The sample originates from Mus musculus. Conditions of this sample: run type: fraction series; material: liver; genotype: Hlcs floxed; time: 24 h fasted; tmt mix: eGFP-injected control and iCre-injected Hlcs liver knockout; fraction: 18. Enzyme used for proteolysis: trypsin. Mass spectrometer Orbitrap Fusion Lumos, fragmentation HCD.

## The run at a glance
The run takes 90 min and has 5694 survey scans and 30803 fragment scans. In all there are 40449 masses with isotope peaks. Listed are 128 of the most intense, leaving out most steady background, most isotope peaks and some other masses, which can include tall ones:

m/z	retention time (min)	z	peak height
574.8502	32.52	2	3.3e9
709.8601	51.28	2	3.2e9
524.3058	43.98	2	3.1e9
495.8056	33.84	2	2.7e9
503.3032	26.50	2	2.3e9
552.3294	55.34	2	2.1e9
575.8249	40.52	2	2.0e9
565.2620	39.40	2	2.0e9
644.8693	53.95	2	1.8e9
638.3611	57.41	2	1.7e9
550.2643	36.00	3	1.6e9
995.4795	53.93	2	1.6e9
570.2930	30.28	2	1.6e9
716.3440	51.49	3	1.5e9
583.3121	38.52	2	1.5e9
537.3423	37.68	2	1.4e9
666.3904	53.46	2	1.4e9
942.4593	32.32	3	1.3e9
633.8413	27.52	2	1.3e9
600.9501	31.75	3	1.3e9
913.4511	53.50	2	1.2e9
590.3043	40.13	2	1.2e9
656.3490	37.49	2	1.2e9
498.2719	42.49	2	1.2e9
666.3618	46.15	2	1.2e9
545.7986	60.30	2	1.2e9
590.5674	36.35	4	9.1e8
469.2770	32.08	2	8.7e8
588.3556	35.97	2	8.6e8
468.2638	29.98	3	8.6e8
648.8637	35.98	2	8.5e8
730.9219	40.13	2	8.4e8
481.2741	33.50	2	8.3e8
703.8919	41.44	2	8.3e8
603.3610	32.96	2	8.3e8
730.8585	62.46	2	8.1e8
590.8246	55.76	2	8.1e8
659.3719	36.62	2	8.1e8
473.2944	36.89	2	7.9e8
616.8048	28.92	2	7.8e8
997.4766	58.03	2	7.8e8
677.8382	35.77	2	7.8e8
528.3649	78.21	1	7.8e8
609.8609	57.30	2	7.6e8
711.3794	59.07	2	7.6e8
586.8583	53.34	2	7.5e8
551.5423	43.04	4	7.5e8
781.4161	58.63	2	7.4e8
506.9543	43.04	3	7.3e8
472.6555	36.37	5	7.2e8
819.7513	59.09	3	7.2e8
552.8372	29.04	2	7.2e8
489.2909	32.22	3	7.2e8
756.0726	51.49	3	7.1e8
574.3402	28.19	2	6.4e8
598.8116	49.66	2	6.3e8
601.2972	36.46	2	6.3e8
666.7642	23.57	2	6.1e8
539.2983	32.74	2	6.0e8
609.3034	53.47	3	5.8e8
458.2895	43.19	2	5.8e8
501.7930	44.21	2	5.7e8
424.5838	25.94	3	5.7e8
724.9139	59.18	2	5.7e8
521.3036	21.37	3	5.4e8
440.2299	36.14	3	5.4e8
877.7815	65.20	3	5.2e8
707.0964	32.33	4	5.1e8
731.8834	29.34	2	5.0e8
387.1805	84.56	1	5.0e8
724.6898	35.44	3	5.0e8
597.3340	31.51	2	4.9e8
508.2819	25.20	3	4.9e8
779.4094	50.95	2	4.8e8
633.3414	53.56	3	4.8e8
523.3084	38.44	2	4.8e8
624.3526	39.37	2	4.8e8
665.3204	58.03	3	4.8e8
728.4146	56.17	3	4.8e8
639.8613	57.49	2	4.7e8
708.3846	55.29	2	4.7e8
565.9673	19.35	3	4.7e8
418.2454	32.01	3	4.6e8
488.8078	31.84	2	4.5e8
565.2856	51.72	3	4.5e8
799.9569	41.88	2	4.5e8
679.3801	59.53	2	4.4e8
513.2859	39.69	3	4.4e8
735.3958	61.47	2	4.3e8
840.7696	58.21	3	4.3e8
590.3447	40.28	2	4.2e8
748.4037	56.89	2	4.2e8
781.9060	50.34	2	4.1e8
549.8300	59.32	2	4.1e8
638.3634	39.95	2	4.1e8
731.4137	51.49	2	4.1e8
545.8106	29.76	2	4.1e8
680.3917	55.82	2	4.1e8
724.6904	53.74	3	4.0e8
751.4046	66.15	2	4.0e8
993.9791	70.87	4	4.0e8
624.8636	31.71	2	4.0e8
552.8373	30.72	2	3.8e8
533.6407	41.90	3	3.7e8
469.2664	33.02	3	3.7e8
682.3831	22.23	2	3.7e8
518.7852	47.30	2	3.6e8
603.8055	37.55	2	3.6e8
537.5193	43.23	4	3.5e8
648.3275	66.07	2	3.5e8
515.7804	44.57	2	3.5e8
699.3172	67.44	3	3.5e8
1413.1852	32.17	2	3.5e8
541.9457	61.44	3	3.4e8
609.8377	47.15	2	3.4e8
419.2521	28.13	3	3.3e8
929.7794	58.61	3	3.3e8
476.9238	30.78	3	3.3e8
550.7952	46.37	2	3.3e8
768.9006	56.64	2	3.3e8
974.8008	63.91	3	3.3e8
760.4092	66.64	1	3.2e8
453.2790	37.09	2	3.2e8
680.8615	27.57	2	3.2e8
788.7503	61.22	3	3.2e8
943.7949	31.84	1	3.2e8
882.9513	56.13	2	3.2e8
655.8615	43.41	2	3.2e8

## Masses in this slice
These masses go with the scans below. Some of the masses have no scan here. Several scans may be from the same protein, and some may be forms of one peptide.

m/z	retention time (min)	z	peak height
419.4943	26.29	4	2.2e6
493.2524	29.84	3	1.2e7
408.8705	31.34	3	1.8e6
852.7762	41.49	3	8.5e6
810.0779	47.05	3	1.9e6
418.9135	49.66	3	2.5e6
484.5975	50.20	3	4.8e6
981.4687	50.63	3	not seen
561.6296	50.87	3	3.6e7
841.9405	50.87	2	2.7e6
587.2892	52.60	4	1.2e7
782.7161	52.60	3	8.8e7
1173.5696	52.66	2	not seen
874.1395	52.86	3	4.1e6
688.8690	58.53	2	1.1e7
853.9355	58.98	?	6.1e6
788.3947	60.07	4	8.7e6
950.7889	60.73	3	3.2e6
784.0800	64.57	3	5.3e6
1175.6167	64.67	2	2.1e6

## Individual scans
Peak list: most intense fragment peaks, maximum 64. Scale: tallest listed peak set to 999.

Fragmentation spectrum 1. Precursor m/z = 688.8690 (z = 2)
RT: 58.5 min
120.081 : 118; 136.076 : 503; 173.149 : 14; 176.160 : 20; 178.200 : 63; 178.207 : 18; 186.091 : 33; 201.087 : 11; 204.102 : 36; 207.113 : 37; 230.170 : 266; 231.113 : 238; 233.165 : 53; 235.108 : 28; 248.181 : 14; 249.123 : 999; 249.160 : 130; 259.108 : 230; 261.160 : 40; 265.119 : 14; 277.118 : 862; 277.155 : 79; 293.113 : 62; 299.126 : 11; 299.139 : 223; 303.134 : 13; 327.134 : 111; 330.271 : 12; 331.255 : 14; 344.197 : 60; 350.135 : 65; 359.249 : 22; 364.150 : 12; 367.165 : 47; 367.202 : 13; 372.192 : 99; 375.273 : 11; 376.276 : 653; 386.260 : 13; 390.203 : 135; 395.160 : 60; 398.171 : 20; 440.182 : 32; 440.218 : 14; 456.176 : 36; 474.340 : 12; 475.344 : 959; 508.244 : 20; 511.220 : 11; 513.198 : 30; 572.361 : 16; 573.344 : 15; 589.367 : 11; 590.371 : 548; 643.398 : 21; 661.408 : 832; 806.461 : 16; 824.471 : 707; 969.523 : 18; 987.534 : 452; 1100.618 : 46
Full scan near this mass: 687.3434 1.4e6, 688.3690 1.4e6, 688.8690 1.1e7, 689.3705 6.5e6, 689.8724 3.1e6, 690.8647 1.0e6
Matched peaks: 376.276 is y1+ +K(+229.16), 475.344 is y2+ +V, 590.371 is y3+ +D, 661.408 is y4+ +A, 824.471 is y5+ +Y, 987.534 is y6+ +Y, 1100.618 is y7+ +I, 277.118 is b2+ +EF, 390.203 is b3+ +I, 359.249 is y1-NH3+, 572.361 is y3-H2O+, 573.344 is y3-NH3+, 643.398 is y4-H2O+, 806.461 is y5-H2O+, 969.523 is y6-H2O+, 259.108 is b2-H2O+, 372.192 is b3-H2O+, 249.123 is a2+, 207.113 is YA-CO internal, 233.165 is FI-CO internal, 235.108 is YA internal, 249.160 is IY-CO internal, 261.160 is FI internal, 277.155 is IY internal, 299.139 is YY-CO internal, 327.134 is YY internal, 350.135 is YAD internal, 398.171 is YYA internal, 440.218 is IYY internal, 513.198 is YYAD internal, 120.081 is imm F, 136.076 is imm Y, 230.170 is tag ion
Call: EFIYYADVK(+229.16)
Confidence: 99%
Protein: Ras-related protein Rab-9A (Rab9a, Q9R0M6) (or a close relative)

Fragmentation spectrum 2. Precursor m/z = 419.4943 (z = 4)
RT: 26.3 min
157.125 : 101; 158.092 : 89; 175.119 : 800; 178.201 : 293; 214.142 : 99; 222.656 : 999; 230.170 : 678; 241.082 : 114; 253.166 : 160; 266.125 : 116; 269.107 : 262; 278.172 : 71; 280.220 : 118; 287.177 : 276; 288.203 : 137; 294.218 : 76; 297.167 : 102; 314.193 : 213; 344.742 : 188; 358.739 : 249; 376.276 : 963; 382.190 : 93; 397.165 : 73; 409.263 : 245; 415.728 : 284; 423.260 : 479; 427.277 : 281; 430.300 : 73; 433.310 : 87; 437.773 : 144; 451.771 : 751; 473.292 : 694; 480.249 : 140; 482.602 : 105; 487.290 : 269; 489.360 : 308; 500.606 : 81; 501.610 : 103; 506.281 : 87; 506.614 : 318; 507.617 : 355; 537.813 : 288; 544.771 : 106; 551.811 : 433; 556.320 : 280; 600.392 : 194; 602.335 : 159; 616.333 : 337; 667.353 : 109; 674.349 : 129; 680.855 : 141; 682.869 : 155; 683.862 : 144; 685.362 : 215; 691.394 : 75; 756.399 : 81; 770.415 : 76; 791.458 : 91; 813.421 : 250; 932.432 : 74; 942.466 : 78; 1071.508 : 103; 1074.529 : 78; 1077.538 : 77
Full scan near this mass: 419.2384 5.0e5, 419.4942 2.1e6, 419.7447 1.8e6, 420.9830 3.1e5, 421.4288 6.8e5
Matched peaks: 175.119 is y1+ +R, 222.656 is y3++ +LR, 287.177 is y4++ +E, 415.728 is y7++ +GAE, 480.249 is y8++ +E, 544.771 is y9++ +E, 294.218 is b1++ +(+229.16)-K(+229.16), 358.739 is b2++ +E, 423.260 is b3++ +E, 451.771 is b4++ +G, 487.290 is b5++ +A, 551.811 is b6++ +E, 616.333 is b7++ +E, 158.092 is y1-NH3+, 314.193 is y2-NH3+, 427.277 is y3-NH3+, 214.142 is y3-NH3++, 556.320 is y4-NH3+, 278.172 is y4-H2O++, 685.362 is y5-NH3+, 756.399 is y6-NH3+, 813.421 is y7-NH3+, 942.466 is y8-NH3+, 1071.508 is y9-NH3+, 230.170 is tag ion
Call: (+229.16)-K(+229.16)EEGAEELRR
Confidence: 99%
Protein: Cis-retinol/3alpha hydroxysterol short-chain dehydrogenase-like protein (Rdh16f2, Q8K3M1)

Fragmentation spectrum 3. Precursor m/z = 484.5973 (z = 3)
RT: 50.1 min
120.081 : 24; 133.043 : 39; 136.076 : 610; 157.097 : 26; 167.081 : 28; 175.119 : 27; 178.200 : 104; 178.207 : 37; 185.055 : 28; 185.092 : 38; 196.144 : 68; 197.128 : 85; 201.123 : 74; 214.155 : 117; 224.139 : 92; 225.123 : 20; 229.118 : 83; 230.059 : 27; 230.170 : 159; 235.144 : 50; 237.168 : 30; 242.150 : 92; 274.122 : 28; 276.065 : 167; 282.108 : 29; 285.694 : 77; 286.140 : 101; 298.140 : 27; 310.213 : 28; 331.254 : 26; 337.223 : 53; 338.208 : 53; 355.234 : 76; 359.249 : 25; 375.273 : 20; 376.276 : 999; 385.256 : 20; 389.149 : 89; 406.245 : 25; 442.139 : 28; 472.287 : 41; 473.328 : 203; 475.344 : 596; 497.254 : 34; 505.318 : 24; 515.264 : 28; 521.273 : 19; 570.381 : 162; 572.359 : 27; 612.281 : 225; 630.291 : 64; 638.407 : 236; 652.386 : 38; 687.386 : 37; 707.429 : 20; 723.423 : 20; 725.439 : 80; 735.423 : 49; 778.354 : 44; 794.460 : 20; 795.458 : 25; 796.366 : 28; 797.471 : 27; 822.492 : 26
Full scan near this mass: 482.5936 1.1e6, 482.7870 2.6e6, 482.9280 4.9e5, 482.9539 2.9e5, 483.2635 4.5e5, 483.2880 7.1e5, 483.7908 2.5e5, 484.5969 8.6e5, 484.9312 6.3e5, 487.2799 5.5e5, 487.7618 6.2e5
Matched peaks: 376.276 is y1+ +K(+229.16), 475.344 is y2+ +V, 638.407 is y3+ +Y, 725.439 is y4+ +S, 822.492 is y5+ +P, 242.150 is b2+ +QL, 355.234 is b3+ +I, 515.264 is b4+ +C(+57.02), 630.291 is b5+ +D, 359.249 is y1-NH3+, 707.429 is y4-H2O+, 224.139 is b2-H2O+, 225.123 is b2-NH3+, 337.223 is b3-H2O+, 338.208 is b3-NH3+, 497.254 is b4-H2O+, 612.281 is b5-H2O+, 796.366 is b7-H2O+, 214.155 is a2+, 157.097 is PS-CO internal, 167.081 is PS-H2O internal, 185.092 is PS internal, 274.122 is IC(+57.02) internal, 276.065 is C(+57.02)D internal, 389.149 is IC(+57.02)D internal, 133.043 is imm C(cam), 136.076 is imm Y, 230.170 is tag ion
Call: QLIC(+57.02)DPSYVK(+229.16)
Confidence: 99%
Protein: Rab GDP dissociation inhibitor beta (Gdi2, Q61598)

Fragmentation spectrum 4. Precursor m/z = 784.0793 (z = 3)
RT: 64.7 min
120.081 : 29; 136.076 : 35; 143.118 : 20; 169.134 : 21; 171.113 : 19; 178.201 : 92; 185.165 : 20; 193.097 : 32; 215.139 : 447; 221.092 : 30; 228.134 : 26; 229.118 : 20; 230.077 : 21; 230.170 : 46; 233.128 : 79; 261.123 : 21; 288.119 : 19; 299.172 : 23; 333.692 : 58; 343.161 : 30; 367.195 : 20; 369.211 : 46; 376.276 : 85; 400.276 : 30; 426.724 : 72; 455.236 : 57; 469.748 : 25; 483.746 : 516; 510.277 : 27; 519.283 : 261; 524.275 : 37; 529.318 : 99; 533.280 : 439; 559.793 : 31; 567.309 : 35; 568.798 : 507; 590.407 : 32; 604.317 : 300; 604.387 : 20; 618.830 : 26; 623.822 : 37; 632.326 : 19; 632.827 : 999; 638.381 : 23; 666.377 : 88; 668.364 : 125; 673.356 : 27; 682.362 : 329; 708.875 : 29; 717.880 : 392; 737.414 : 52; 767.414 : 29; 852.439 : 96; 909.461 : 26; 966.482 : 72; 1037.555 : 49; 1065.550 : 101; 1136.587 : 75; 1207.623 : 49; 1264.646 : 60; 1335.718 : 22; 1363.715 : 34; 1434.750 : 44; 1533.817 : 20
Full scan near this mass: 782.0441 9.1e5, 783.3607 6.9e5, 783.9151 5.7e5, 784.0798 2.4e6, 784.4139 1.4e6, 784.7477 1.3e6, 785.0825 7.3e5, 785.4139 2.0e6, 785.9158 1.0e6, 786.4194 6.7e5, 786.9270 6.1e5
Matched peaks: 215.139 is y2+ +PV, 400.276 is b2+ +(+229.16)-AV, 529.318 is b3+ +E, 666.377 is b4+ +H, 333.692 is b4++, 737.414 is b5+ +A, 369.211 is b5++, 852.439 is b6+ +D, 426.724 is b6++, 909.461 is b7+ +G, 455.236 is b7++, 966.482 is b8+ +G, 483.746 is b8++, 1065.550 is b9+ +V, 533.280 is b9++, 1136.587 is b10+ +A, 568.798 is b10++, 1207.623 is b11+ +A, 604.317 is b11++, 1264.646 is b12+ +G, 632.827 is b12++, 1363.715 is b13+ +V, 682.362 is b13++, 1434.750 is b14+ +A, 717.880 is b14++, 1533.817 is b15+ +V, 767.414 is b15++, 524.275 is b9-H2O++, 559.793 is b10-H2O++, 623.822 is b12-H2O++, 673.356 is b13-H2O++, 708.875 is b14-H2O++, 638.381 is a4+, 1037.555 is a9+, 1335.718 is a13+, 143.118 is VA-CO internal, 171.113 is VA internal, 228.134 is GVA internal, 229.118 is VE internal, 230.077 is DN internal, 233.128 is PY-CO internal, 261.123 is PY internal, 299.172 is GVAA internal, 343.161 is LDN internal, 136.076 is imm Y, 230.170 is tag ion
Call: (+229.16)-AVEHADGGVAAGVAVLDNPYPV
Confidence: 99%
Protein: Glutathione synthetase (Gss, P51855)

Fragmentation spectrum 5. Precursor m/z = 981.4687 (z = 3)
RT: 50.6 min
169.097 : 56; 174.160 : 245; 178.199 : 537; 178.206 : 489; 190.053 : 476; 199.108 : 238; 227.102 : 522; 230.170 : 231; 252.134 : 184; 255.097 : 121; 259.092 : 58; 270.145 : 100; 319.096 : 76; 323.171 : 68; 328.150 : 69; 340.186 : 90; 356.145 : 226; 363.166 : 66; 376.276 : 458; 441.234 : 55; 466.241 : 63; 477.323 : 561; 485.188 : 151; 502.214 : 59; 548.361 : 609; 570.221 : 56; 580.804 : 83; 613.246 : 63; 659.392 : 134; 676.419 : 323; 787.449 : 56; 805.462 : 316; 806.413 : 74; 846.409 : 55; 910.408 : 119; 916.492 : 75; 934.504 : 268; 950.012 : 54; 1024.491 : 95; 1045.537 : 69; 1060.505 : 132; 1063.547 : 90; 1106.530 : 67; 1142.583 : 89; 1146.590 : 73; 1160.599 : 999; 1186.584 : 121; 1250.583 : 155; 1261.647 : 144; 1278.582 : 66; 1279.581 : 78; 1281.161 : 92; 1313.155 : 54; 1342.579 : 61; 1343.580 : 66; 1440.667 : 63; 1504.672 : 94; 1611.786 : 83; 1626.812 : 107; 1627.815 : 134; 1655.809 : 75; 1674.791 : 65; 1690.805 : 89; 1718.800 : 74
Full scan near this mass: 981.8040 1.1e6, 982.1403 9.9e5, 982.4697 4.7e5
Matched peaks: 376.276 is y1+ +K(+229.16), 477.323 is y2+ +T, 548.361 is y3+ +A, 676.419 is y4+ +Q, 805.462 is y5+ +E, 934.504 is y6+ +E, 1063.547 is y7+ +E, 1160.599 is y8+ +P, 580.804 is y8++, 1261.647 is y9+ +T, 190.053 is b1+ +(+42.01)-M(+15.99), 319.096 is b2+ +E, 1342.579 is b12+, 659.392 is y4-NH3+, 787.449 is y5-H2O+, 916.492 is y6-H2O+, 1045.537 is y7-H2O+, 255.097 is b2-CH4SO+, 570.221 is b5-H2O+, 1060.505 is b10-CH4SO+, 1278.582 is b12-CH4SO+, 1504.672 is b14-CH4SO+, 1718.800 is b16-CH4SO+, 169.097 is PA internal, 199.108 is TP internal, 227.102 is EP internal, 252.134 is PAT-H2O internal, 259.092 is EE internal, 270.145 is PAT internal, 328.150 is TPE internal, 340.186 is PEL internal, 356.145 is PEE internal, 441.234 is PELT internal, 466.241 is PRPD internal, 485.188 is PEEE internal, 613.246 is PEEEQ internal, 230.170 is tag ion, 1279.581 is b12-CH4SO+ isotope, 1343.580 is b12+ isotope
Call: (+42.01)-M(+15.99)EPATAPRPDM(+15.99)APELTPEEEQATK(+229.16)
Confidence: 99%
Protein: Tyrosine-protein phosphatase non-receptor type 9 (Ptpn9, O35239)

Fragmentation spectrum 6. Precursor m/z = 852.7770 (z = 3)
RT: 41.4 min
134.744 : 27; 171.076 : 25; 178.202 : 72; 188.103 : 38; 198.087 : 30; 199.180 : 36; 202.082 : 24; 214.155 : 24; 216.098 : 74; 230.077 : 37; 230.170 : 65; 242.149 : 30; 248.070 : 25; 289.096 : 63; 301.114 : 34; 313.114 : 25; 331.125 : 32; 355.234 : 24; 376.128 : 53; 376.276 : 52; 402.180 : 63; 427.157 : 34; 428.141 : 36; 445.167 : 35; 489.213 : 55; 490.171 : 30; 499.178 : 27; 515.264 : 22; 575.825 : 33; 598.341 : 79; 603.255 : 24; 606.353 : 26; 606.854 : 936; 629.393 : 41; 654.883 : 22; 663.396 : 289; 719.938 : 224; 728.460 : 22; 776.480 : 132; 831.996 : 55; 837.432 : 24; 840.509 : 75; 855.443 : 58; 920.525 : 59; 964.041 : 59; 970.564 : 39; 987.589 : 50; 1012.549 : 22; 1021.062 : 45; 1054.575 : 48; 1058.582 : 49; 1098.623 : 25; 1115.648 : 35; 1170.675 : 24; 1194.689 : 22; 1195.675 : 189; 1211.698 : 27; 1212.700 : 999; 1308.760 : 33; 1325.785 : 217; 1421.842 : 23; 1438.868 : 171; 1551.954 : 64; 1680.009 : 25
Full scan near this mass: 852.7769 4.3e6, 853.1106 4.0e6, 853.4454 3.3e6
Matched peaks: 376.276 is y1+ +K(+229.16), 987.589 is y6+, 1115.648 is y7+ +Q, 1212.700 is y8+ +P, 606.854 is y8++, 1325.785 is y9+ +I, 663.396 is y9++, 1438.868 is y10+ +I, 719.938 is y10++, 1551.954 is y11+ +I, 776.480 is y11++, 1680.009 is y12+ +Q, 840.509 is y12++, 920.525 is y13++ +C(+57.02), 964.041 is y14++ +S, 1021.062 is y15++ +N, 216.098 is b2+ +NT, 445.167 is b4+ +ND, 629.393 is y3-NH3+, 728.460 is y4-NH3+, 970.564 is y6-NH3+, 1098.623 is y7-NH3+, 1195.675 is y8-NH3+, 598.341 is y8-NH3++, 1308.760 is y9-NH3+, 654.883 is y9-NH3++, 1421.842 is y10-NH3+, 831.996 is y12-NH3++, 1012.549 is y15-NH3++, 198.087 is b2-H2O+, 313.114 is b3-NH3+, 427.157 is b4-H2O+, 428.141 is b4-NH3+, 499.178 is b5-NH3+, 188.103 is a2+, 202.082 is NS internal, 214.155 is QI-CO internal, 230.077 is ND internal, 242.149 is QI internal, 248.070 is SC(+57.02) internal, 289.096 is C(+57.02)Q internal, 301.114 is NDA internal, 331.125 is TND internal, 355.234 is QII internal, 376.128 is SC(+57.02)Q internal, 402.180 is C(+57.02)QI internal, 489.213 is SC(+57.02)QI internal, 490.171 is NSC(+57.02)Q internal, 515.264 is C(+57.02)QII internal, 230.170 is tag ion
Call: NTNDANSC(+57.02)QIIIPQNQVNRK(+229.16)
Confidence: 98%
Protein: Rab GDP dissociation inhibitor beta (Gdi2, Q61598) (or a close relative)

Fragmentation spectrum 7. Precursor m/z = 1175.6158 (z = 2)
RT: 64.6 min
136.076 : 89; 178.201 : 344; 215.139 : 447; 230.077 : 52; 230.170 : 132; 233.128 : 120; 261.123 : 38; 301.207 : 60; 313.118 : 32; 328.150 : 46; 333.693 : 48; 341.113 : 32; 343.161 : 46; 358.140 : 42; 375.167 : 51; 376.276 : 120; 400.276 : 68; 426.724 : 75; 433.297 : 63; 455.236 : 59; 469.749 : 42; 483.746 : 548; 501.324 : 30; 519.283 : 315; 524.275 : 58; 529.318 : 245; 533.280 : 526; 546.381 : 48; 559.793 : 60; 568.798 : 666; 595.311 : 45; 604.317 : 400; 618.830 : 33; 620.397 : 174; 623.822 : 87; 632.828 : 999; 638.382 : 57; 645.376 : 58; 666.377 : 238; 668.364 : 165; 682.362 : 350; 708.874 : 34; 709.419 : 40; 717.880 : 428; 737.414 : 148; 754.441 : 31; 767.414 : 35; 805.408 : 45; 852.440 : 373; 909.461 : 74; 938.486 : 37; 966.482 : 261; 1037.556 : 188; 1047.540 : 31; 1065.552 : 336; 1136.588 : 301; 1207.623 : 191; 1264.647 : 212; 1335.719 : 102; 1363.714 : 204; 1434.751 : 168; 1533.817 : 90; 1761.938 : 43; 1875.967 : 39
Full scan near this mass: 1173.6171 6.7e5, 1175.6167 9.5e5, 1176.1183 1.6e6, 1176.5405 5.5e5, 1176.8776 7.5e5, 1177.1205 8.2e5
The same neutral mass as scan 4, in a different charge state and at about the same time. The peaks in common include scan 4's b12++, b13+, b13++, b14+, b14++, b15+, b15++ and y2+.
Matched peaks: 215.139 is y2+ +PV, 301.207 is b1+ +(+229.16)-A, 400.276 is b2+ +V, 529.318 is b3+ +E, 666.377 is b4+ +H, 737.414 is b5+ +A, 852.440 is b6+ +D, 909.461 is b7+ +G, 966.482 is b8+ +G, 1065.552 is b9+ +V, 1136.588 is b10+ +A, 1207.623 is b11+ +A, 604.317 is b11++, 1264.647 is b12+ +G, 632.828 is b12++, 1363.714 is b13+ +V, 682.362 is b13++, 1434.751 is b14+ +A, 717.880 is b14++, 1533.817 is b15+ +V, 767.414 is b15++, 1761.938 is b17+ +LD, 1875.967 is b18+ +N, 938.486 is b18++, 1047.540 is b9-H2O+, 595.311 is b11-H2O++, 623.822 is b12-H2O++, 708.874 is b14-H2O++, 501.324 is a3+, 638.382 is a4+, 709.419 is a5+, 1037.556 is a9+, 1335.719 is a13+, 230.077 is DN internal, 233.128 is PY-CO internal, 261.123 is PY internal, 343.161 is LDN internal, 375.167 is NPY internal, 136.076 is imm Y, 230.170 is tag ion
Call: (+229.16)-AVEHADGGVAAGVAVLDNPYPV
Confidence: 99%
Protein: Glutathione synthetase (Gss, P51855)

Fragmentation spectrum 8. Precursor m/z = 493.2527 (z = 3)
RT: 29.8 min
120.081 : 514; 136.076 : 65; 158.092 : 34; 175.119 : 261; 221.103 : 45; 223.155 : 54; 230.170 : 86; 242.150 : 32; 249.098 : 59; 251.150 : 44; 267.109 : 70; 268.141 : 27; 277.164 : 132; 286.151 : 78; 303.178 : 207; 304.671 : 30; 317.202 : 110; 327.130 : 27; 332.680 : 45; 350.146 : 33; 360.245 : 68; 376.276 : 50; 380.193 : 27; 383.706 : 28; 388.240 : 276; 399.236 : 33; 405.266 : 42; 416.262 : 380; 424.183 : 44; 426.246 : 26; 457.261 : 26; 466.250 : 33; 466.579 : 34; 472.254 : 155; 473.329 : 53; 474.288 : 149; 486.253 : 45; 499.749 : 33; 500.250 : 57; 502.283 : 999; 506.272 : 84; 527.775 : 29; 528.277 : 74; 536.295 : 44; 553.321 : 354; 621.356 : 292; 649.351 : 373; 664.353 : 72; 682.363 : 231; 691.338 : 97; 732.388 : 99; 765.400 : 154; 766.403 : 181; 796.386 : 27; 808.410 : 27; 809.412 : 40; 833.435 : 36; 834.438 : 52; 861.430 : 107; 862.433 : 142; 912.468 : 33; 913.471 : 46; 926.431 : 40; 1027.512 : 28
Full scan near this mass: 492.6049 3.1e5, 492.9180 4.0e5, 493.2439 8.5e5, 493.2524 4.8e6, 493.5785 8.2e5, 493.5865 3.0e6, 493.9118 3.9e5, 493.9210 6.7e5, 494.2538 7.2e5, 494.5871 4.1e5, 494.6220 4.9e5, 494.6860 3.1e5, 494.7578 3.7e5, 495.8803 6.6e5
Matched peaks: 175.119 is y1+ +R, 303.178 is y2+ +Q, 416.262 is y3+ +I, 553.321 is y4+ +H, 277.164 is y4++, 682.363 is y5+ +E, 317.202 is b1+ +(+229.16)-S, 388.240 is b2+ +A, 502.283 is b3+ +N, 649.351 is b4+ +F, 796.386 is b5+ +M(+15.99), 158.092 is y1-NH3+, 286.151 is y2-NH3+, 399.236 is y3-NH3+, 536.295 is y4-NH3+, 664.353 is y5-H2O+, 332.680 is y5-H2O++, 765.400 is y6-CH4SO+, 912.468 is y7-CH4SO+, 732.388 is b5-CH4SO+, 861.430 is b6-CH4SO+, 360.245 is a2+, 474.288 is a3+, 621.356 is a4+, 223.155 is HI-CO internal, 242.150 is IQ internal, 249.098 is EH-H2O internal, 251.150 is HI internal, 267.109 is EH internal, 380.193 is EHI internal, 120.081 is imm F, 230.170 is tag ion
Call: (+229.16)-SANFM(+15.99)EHIQR
Confidence: 99%
Protein: E3 ubiquitin-protein ligase RNF114 (Rnf114, Q9ET26)

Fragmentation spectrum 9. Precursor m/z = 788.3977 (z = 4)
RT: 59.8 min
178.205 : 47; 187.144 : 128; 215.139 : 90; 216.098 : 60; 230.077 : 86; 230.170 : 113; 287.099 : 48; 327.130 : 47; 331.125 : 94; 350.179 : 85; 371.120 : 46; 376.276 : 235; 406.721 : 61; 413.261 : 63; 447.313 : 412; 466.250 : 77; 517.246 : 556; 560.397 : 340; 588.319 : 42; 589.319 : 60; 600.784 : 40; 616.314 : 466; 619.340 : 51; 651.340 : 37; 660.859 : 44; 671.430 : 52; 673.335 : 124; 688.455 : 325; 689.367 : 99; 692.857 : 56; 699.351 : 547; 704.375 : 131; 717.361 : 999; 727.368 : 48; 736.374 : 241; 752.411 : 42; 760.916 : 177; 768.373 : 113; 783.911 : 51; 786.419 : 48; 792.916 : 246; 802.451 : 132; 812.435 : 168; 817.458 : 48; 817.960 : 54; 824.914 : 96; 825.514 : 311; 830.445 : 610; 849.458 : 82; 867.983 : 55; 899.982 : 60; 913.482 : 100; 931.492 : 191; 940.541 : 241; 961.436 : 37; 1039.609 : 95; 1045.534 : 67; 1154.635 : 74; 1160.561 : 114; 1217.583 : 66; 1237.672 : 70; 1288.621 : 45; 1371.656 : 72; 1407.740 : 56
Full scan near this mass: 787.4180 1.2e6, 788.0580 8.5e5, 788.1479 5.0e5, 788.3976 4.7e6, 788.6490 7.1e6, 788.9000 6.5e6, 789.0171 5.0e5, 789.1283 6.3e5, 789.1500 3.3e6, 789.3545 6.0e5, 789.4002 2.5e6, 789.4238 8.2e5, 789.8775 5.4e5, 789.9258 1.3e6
Matched peaks: 376.276 is y1+ +K(+229.16), 447.313 is y2+ +A, 560.397 is y3+ +I, 688.455 is y4+ +Q, 825.514 is y5+ +H, 413.261 is y5++, 940.541 is y6+ +D, 1039.609 is y7+ +V, 1154.635 is y8+ +D, 651.340 is y9++ +M(+15.99), 768.373 is y11++ +SM(+15.99), 824.914 is y12++ +L, 517.246 is b3+ +(+229.16)-DGD, 616.314 is b4+ +V, 717.361 is b5+ +T, 830.445 is b6+ +I, 931.492 is b7+ +T, 1045.534 is b8+ +N, 1160.561 is b9+ +D, 1217.583 is b10+ +G, 1288.621 is b11+ +A, 671.430 is y4-NH3+, 1237.672 is y9-CH4SO+, 619.340 is y9-CH4SO++, 736.374 is y11-CH4SO++, 792.916 is y12-CH4SO++, 699.351 is b5-H2O+, 812.435 is b6-H2O+, 913.482 is b7-H2O+, 1371.656 is b12-H2O+, 588.319 is a4+, 689.367 is a5+, 802.451 is a6+, 187.144 is TI-CO internal, 215.139 is TI internal, 216.098 is TN internal, 230.077 is ND internal, 287.099 is NDG internal, 331.125 is TND internal, 230.170 is tag ion
Call: (+229.16)-DGDVTITNDGATILSM(+15.99)M(+15.99)DVDHQIAK(+229.16)
Confidence: 99%
Protein: T-complex protein 1 subunit epsilon (Cct5, P80316)

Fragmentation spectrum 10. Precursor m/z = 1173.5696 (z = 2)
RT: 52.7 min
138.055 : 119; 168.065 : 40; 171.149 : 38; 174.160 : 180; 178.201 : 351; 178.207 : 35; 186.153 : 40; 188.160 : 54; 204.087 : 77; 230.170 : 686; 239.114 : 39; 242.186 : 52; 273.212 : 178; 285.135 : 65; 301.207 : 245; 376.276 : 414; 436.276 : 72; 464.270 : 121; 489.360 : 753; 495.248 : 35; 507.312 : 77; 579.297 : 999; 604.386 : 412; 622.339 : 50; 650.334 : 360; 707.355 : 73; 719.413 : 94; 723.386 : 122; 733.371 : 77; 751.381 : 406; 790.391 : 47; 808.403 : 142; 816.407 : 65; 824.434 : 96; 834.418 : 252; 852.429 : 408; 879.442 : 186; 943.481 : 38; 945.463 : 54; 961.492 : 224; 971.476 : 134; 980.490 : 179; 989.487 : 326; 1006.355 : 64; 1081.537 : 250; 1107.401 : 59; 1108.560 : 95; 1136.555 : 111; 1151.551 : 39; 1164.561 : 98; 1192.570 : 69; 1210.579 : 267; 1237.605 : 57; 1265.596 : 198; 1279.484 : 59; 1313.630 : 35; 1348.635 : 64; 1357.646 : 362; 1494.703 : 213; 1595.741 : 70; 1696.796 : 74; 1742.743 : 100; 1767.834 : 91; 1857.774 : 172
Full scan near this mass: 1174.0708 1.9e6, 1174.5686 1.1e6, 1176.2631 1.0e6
Matched peaks: 376.276 is y1+ +K(+229.16), 489.360 is y2+ +I, 604.386 is y3+ +D, 719.413 is y4+ +D, 879.442 is y5+ +C(+57.02), 980.490 is y6+ +T, 1081.537 is y7+ +T, 1210.579 is y8+ +E, 1357.646 is y9+ +F, 1494.703 is y10+ +H, 1595.741 is y11+ +T, 1696.796 is y12+ +T, 1767.834 is y13+ +A, 301.207 is b1+ +(+229.16)-A, 464.270 is b2+ +Y, 579.297 is b3+ +D, 650.334 is b4+ +A, 751.381 is b5+ +T, 852.429 is b6+ +T, 989.487 is b7+ +H, 1136.555 is b8+ +F, 1265.596 is b9+ +E, 1742.743 is b13+, 1857.774 is b14+ +D, 1192.570 is y8-H2O+, 733.371 is b5-H2O+, 834.418 is b6-H2O+, 971.476 is b7-H2O+, 1348.635 is b10-H2O+, 273.212 is a1+, 436.276 is a2+, 622.339 is a4+, 723.386 is a5+, 824.434 is a6+, 961.492 is a7+, 1108.560 is a8+, 1237.605 is a9+, 1164.561 is prec-H2O++, 239.114 is TH internal, 285.135 is HF internal, 230.170 is tag ion
Call: (+229.16)-AYDATTHFETTC(+57.02)DDIK(+229.16)
Confidence: 99%
Protein: Rab GDP dissociation inhibitor beta (Gdi2, Q61598)

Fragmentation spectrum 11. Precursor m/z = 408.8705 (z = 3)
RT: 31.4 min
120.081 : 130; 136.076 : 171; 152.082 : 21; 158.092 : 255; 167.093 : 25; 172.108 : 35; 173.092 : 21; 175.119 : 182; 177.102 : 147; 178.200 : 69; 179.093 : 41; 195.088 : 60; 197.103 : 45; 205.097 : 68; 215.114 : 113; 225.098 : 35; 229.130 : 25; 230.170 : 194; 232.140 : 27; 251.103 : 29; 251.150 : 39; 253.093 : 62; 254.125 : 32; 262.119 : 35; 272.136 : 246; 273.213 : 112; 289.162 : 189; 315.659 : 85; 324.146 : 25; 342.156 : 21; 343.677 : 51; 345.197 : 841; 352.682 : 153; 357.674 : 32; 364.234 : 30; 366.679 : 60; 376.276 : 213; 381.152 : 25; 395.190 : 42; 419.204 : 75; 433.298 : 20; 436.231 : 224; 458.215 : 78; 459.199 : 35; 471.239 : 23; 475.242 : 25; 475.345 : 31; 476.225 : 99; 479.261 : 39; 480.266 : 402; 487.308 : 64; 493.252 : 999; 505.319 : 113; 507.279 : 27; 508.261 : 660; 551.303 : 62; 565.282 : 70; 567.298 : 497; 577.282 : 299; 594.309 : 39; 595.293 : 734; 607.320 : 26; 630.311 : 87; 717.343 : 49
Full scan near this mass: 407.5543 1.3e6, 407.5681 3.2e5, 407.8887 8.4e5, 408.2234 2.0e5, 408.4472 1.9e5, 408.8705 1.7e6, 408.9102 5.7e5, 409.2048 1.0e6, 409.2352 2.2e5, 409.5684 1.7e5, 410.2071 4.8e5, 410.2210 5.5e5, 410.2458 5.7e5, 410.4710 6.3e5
Matched peaks: 175.119 is y1+ +R, 232.140 is y2+ +G, 289.162 is y3+ +G, 436.231 is y4+ +F, 493.252 is y5+ +G, 630.311 is y6+ +H, 315.659 is y6++, 717.343 is y7+ +S, 345.197 is b1+ +(+229.16)-D, 508.261 is b2+ +Y, 595.293 is b3+ +S, 366.679 is b4++ +H, 395.190 is b5++ +G, 158.092 is y1-NH3+, 215.114 is y2-NH3+, 272.136 is y3-NH3+, 419.204 is y4-NH3+, 476.225 is y5-NH3+, 577.282 is b3-H2O+, 357.674 is b4-H2O++, 480.266 is a2+, 567.298 is a3+, 167.093 is HG-CO internal, 177.102 is GF-CO internal, 195.088 is HG internal, 197.103 is SH-CO internal, 205.097 is GF internal, 225.098 is SH internal, 251.103 is YS internal, 262.119 is GFG internal, 342.156 is HGF internal, 120.081 is imm F, 136.076 is imm Y, 230.170 is tag ion
Call: (+229.16)-DYSHGFGGR
Confidence: 99%
Protein: Hematopoietic lineage cell-specific protein (Hcls1, P49710)

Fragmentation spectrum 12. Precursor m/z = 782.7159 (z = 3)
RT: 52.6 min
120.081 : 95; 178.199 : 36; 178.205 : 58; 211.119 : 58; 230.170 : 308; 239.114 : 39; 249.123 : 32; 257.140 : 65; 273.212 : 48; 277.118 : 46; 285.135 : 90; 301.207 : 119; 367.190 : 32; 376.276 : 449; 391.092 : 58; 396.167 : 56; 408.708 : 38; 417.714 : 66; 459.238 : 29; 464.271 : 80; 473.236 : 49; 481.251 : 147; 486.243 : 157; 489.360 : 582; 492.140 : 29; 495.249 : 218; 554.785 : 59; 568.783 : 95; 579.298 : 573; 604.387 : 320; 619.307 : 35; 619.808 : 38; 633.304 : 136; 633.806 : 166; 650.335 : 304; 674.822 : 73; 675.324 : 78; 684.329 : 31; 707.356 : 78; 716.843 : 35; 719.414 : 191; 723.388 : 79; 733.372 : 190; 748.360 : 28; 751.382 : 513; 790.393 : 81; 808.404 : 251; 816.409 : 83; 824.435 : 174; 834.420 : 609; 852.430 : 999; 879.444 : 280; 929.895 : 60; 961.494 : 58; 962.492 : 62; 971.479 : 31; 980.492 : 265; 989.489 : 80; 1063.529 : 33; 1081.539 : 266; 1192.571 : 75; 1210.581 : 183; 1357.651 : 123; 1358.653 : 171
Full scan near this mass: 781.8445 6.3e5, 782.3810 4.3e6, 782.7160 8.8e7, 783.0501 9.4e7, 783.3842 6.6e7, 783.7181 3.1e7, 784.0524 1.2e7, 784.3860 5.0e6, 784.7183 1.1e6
Same neutral mass as scan 10, in a different charge state and at about the same time. The peaks in common include scan 10's y2+, y3+, y4+, y5+, y6+, y7+, y8+ and y9+.
Matched peaks: 376.276 is y1+ +K(+229.16), 489.360 is y2+ +I, 604.387 is y3+ +D, 719.414 is y4+ +D, 879.444 is y5+ +C(+57.02), 980.492 is y6+ +T, 1081.539 is y7+ +T, 1210.581 is y8+ +E, 1357.651 is y9+ +F, 301.207 is b1+ +(+229.16)-A, 464.271 is b2+ +Y, 579.298 is b3+ +D, 650.335 is b4+ +A, 751.382 is b5+ +T, 852.430 is b6+ +T, 989.489 is b7+ +H, 495.249 is b7++, 568.783 is b8++ +F, 633.304 is b9++ +E, 1063.529 is y7-H2O+, 1192.571 is y8-H2O+, 733.372 is b5-H2O+, 834.420 is b6-H2O+, 971.479 is b7-H2O+, 486.243 is b7-H2O++, 674.822 is b10-H2O++, 273.212 is a1+, 723.388 is a5+, 824.435 is a6+, 961.494 is a7+, 211.119 is TH-CO internal, 239.114 is TH internal, 249.123 is FE-CO internal, 257.140 is HF-CO internal, 277.118 is FE internal, 285.135 is HF internal, 391.092 is C(+57.02)DD internal, 492.140 is TC(+57.02)DD internal, 120.081 is imm F, 230.170 is tag ion, 633.806 is b9++ isotope, 675.324 is b10-H2O++ isotope, 962.492 is a7+ isotope, 1358.653 is y9+ isotope
Call: (+229.16)-AYDATTHFETTC(+57.02)DDIK(+229.16)
Confidence: 99%
Protein: Rab GDP dissociation inhibitor beta (Gdi2, Q61598)

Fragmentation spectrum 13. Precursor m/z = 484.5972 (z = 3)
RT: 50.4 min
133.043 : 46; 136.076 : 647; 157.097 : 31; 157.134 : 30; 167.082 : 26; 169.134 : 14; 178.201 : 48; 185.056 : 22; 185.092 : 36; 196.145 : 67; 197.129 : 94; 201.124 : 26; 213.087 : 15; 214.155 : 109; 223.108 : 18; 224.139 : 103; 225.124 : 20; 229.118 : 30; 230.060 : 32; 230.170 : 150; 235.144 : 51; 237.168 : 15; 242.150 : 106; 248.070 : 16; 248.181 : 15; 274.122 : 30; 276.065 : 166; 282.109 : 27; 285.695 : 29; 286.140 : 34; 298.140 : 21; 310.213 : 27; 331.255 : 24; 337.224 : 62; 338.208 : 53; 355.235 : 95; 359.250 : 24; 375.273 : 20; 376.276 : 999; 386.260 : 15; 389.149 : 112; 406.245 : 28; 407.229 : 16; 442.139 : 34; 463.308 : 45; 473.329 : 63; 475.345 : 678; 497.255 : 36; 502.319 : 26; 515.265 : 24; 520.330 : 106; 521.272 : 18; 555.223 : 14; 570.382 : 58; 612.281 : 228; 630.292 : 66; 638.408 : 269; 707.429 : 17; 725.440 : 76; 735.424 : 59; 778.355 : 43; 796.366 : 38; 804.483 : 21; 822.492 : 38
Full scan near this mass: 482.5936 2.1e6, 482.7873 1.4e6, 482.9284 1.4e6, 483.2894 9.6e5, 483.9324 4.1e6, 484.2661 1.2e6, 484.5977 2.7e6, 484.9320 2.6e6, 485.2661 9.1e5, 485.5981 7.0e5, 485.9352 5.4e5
The same precursor as scan 3 and at about the same time. The peaks in common include scan 3's b3+, b4+, b5+, y1+, y2+, y3+, y4+ and y5+.
Matched peaks: 376.276 is y1+ +K(+229.16), 475.345 is y2+ +V, 638.408 is y3+ +Y, 725.440 is y4+ +S, 822.492 is y5+ +P, 242.150 is b2+ +QL, 355.235 is b3+ +I, 515.265 is b4+ +C(+57.02), 630.292 is b5+ +D, 359.250 is y1-NH3+, 707.429 is y4-H2O+, 804.483 is y5-H2O+, 224.139 is b2-H2O+, 225.124 is b2-NH3+, 337.224 is b3-H2O+, 338.208 is b3-NH3+, 497.255 is b4-H2O+, 612.281 is b5-H2O+, 796.366 is b7-H2O+, 214.155 is a2+, 157.097 is PS-CO internal, 167.082 is PS-H2O internal, 185.092 is PS internal, 213.087 is DP internal, 248.070 is C(+57.02)D-CO internal, 274.122 is IC(+57.02) internal, 276.065 is C(+57.02)D internal, 389.149 is IC(+57.02)D internal, 133.043 is imm C(cam), 136.076 is imm Y, 230.170 is tag ion
Call: QLIC(+57.02)DPSYVK(+229.16)
Confidence: 99%
Protein: Rab GDP dissociation inhibitor beta (Gdi2, Q61598)

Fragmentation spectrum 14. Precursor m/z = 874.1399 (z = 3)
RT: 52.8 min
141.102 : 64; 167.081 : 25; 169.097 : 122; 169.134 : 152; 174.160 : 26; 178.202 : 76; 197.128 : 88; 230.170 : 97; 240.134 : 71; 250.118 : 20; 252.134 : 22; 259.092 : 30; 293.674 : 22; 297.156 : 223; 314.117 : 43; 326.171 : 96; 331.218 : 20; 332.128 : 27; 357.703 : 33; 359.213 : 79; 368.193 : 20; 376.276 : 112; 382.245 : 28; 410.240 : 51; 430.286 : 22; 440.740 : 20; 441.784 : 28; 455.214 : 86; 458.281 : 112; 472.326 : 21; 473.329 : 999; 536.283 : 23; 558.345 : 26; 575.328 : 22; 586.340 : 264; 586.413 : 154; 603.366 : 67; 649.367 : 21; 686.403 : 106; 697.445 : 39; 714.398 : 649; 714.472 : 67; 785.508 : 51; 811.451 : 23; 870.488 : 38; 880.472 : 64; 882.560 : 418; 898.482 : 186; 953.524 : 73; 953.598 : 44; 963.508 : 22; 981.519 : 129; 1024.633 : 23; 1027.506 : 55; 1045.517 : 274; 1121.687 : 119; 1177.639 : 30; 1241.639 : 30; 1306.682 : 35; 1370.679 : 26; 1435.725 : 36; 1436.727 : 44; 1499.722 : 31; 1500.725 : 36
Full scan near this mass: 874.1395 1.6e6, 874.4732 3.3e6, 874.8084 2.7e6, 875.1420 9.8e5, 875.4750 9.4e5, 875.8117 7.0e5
Matched peaks: 376.276 is y1+ +K(+229.16), 473.329 is y2+ +P, 586.413 is y3+ +L, 714.472 is y4+ +Q, 785.508 is y5+ +A, 882.560 is y6+ +P, 441.784 is y6++, 953.598 is y7+ +A, 1024.633 is y8+ +A, 1121.687 is y9+ +P, 359.213 is b1+ +(+229.16)-E, 458.281 is b2+ +V, 586.340 is b3+ +Q, 714.398 is b4+ +Q, 811.451 is b5+ +P, 898.482 is b6+ +S, 1045.517 is b7+ +M(+15.99), 1241.639 is b9+ +PV, 1370.679 is b10+ +E, 1499.722 is b11+ +E, 697.445 is y4-NH3+, 880.472 is b6-H2O+, 981.519 is b7-CH4SO+, 1027.506 is b7-H2O+, 1177.639 is b9-CH4SO+, 1306.682 is b10-CH4SO+, 1435.725 is b11-CH4SO+, 331.218 is a1+, 430.286 is a2+, 558.345 is a3+, 686.403 is a4+, 870.488 is a6+, 141.102 is PA-CO internal, 169.097 is PA internal, 169.134 is PV-CO internal, 197.128 is PV internal, 240.134 is PAA internal, 259.092 is EE internal, 297.156 is PAQ internal, 314.117 is PSM(+15.99)-H2O internal, 326.171 is PVE internal, 332.128 is PSM(+15.99) internal, 368.193 is APAQ internal, 410.240 is PAQL internal, 455.214 is PVEE internal, 536.283 is PAAPAQ internal, 230.170 is tag ion, 1436.727 is b11-CH4SO+ isotope, 1500.725 is b11+ isotope
Call: (+229.16)-EVQQPSM(+15.99)PVEEPAAPAQLPK(+229.16)
Confidence: 99%
Protein: Hematopoietic lineage cell-specific protein (Hcls1, P49710)

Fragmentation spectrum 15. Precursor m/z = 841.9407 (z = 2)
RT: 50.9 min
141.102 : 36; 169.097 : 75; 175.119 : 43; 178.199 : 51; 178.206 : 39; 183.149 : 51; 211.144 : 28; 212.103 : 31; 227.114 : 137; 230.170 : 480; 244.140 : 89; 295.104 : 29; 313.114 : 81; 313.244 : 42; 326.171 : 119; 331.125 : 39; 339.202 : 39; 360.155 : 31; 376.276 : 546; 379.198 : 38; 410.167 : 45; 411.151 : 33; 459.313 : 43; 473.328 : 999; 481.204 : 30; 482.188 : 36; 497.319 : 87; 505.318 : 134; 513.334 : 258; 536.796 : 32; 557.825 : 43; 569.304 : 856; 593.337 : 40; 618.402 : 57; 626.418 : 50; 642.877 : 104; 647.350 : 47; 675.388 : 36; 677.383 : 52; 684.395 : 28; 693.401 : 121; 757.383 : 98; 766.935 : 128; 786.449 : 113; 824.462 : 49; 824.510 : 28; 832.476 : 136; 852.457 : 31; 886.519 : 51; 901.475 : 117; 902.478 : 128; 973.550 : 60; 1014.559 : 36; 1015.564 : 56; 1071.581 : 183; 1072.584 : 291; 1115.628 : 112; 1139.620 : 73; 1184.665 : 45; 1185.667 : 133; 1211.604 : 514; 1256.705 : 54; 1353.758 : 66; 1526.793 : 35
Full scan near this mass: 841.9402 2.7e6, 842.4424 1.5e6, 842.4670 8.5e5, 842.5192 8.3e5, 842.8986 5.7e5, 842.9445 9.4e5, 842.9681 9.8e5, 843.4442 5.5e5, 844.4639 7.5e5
Matched peaks: 376.276 is y1+ +K(+229.16), 513.334 is y2+ +H, 626.418 is y3+ +L, 786.449 is y4+ +C(+57.02), 901.475 is y5+ +D, 1014.559 is y6+ +I, 1071.581 is y7+ +G, 1184.665 is y8+ +L, 331.125 is b3+ +ESN, 313.114 is b3-H2O+, 410.167 is b4-H2O+, 411.151 is b4-NH3+, 481.204 is b5-H2O+, 482.188 is b5-NH3+, 339.202 is PALG internal, 230.170 is tag ion, 902.478 is y5+ isotope
Call: ESNPALGIDC(+57.02)LHK(+229.16)
Confidence: 99%
Protein: T-complex protein 1 subunit epsilon (Cct5, P80316)

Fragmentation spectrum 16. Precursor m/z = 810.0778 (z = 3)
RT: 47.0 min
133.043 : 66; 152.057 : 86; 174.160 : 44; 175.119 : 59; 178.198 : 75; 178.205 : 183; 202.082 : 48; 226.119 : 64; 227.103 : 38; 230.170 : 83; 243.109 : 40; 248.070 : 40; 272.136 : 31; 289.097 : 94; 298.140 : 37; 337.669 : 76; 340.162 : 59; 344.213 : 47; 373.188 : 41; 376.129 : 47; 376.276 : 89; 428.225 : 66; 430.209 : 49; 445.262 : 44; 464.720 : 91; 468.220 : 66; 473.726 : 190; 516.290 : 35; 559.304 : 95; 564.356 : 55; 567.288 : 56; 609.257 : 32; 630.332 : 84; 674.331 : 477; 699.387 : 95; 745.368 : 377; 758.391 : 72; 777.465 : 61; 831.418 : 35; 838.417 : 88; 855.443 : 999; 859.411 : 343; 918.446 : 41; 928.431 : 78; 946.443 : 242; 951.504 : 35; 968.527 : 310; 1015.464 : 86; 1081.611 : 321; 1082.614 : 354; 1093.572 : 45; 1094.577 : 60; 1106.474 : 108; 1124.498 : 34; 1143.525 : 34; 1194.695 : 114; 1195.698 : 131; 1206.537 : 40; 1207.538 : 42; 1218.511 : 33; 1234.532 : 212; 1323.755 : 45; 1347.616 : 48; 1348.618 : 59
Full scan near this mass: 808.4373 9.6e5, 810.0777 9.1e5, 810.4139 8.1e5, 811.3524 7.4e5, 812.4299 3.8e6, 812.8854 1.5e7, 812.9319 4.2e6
Matched peaks: 175.119 is y1+ +R, 516.290 is y4+ +QVN, 630.332 is y5+ +N, 758.391 is y6+ +Q, 855.443 is y7+ +P, 428.225 is y7++, 968.527 is y8+ +I, 1081.611 is y9+ +I, 1194.695 is y10+ +I, 344.213 is b1+ +(+229.16)-N, 445.262 is b2+ +T, 559.304 is b3+ +N, 674.331 is b4+ +D, 745.368 is b5+ +A, 859.411 is b6+ +N, 946.443 is b7+ +S, 1106.474 is b8+ +C(+57.02), 1234.532 is b9+ +Q, 1347.616 is b10+ +I, 272.136 is y2-NH3+, 838.417 is y7-NH3+, 951.504 is y8-NH3+, 928.431 is b7-H2O+, 831.418 is a6+, 918.446 is a7+, 1206.537 is a9+, 202.082 is NS internal, 226.119 is PQ internal, 243.109 is QN internal, 248.070 is SC(+57.02) internal, 289.097 is C(+57.02)Q internal, 340.162 is PQN internal, 376.129 is SC(+57.02)Q internal, 468.220 is PQNQ internal, 567.288 is PQNQV internal, 133.043 is imm C(cam), 230.170 is tag ion, 1082.614 is y9+ isotope, 1195.698 is y10+ isotope, 1207.538 is a9+ isotope, 1348.618 is b10+ isotope
Call: (+229.16)-NTNDANSC(+57.02)QIIIPQNQVNR
Confidence: 99%
Protein: Rab GDP dissociation inhibitor beta (Gdi2, Q61598) (or a close relative)

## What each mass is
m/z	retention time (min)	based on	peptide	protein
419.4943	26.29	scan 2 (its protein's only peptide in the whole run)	(+229.16)-K(+229.16)EEGAEELRR	Rdh16f2 (rests on one peptide)
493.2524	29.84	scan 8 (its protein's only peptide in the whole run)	(+229.16)-SANFM(+15.99)EHIQR	Rnf114 (rests on one peptide)
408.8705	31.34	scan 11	(+229.16)-DYSHGFGGR	Hcls1
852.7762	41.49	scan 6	NTNDANSC(+57.02)QIIIPQNQVNRK(+229.16)	Gdi2 (or a close relative)
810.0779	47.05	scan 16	(+229.16)-NTNDANSC(+57.02)QIIIPQNQVNR	Gdi2 (or a close relative)
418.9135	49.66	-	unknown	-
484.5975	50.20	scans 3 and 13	QLIC(+57.02)DPSYVK(+229.16)	Gdi2
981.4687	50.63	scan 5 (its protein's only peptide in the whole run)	(+42.01)-M(+15.99)EPATAPRPDM(+15.99)APELTPEEEQATK(+229.16)	Ptpn9 (rests on one peptide)
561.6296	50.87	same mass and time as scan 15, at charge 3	ESNPALGIDC(+57.02)LHK(+229.16)	Cct5
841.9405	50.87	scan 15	ESNPALGIDC(+57.02)LHK(+229.16)	Cct5
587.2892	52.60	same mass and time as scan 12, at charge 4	(+229.16)-AYDATTHFETTC(+57.02)DDIK(+229.16)	Gdi2
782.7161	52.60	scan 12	(+229.16)-AYDATTHFETTC(+57.02)DDIK(+229.16)	Gdi2
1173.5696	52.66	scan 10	(+229.16)-AYDATTHFETTC(+57.02)DDIK(+229.16)	Gdi2
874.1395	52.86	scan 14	(+229.16)-EVQQPSM(+15.99)PVEEPAAPAQLPK(+229.16)	Hcls1
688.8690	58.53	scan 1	EFIYYADVK(+229.16)	Rab9a (or a close relative)
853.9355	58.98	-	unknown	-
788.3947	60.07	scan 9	(+229.16)-DGDVTITNDGATILSM(+15.99)M(+15.99)DVDHQIAK(+229.16)	Cct5
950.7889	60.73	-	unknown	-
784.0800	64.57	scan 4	(+229.16)-AVEHADGGVAAGVAVLDNPYPV	Gss
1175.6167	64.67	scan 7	(+229.16)-AVEHADGGVAAGVAVLDNPYPV	Gss

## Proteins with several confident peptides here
- Scans 3, 6, 10, 12, 13 and 16: 4 peptides of Rab GDP dissociation inhibitor beta (Gdi2, Q61598). These scans cover residues 279-288, 310-329 and 403-418 of its 445 residues. 2 of the peptides could also come from a close relative.
- Scans 9 and 15: 2 peptides of T-complex protein 1 subunit epsilon (Cct5, P80316). These scans cover residues 65-89 and 484-496 of its 541 residues.
- Scans 11 and 14: 2 peptides of Hematopoietic lineage cell-specific protein (Hcls1, P49710). These scans cover residues 152-160 and 277-296 of its 486 residues.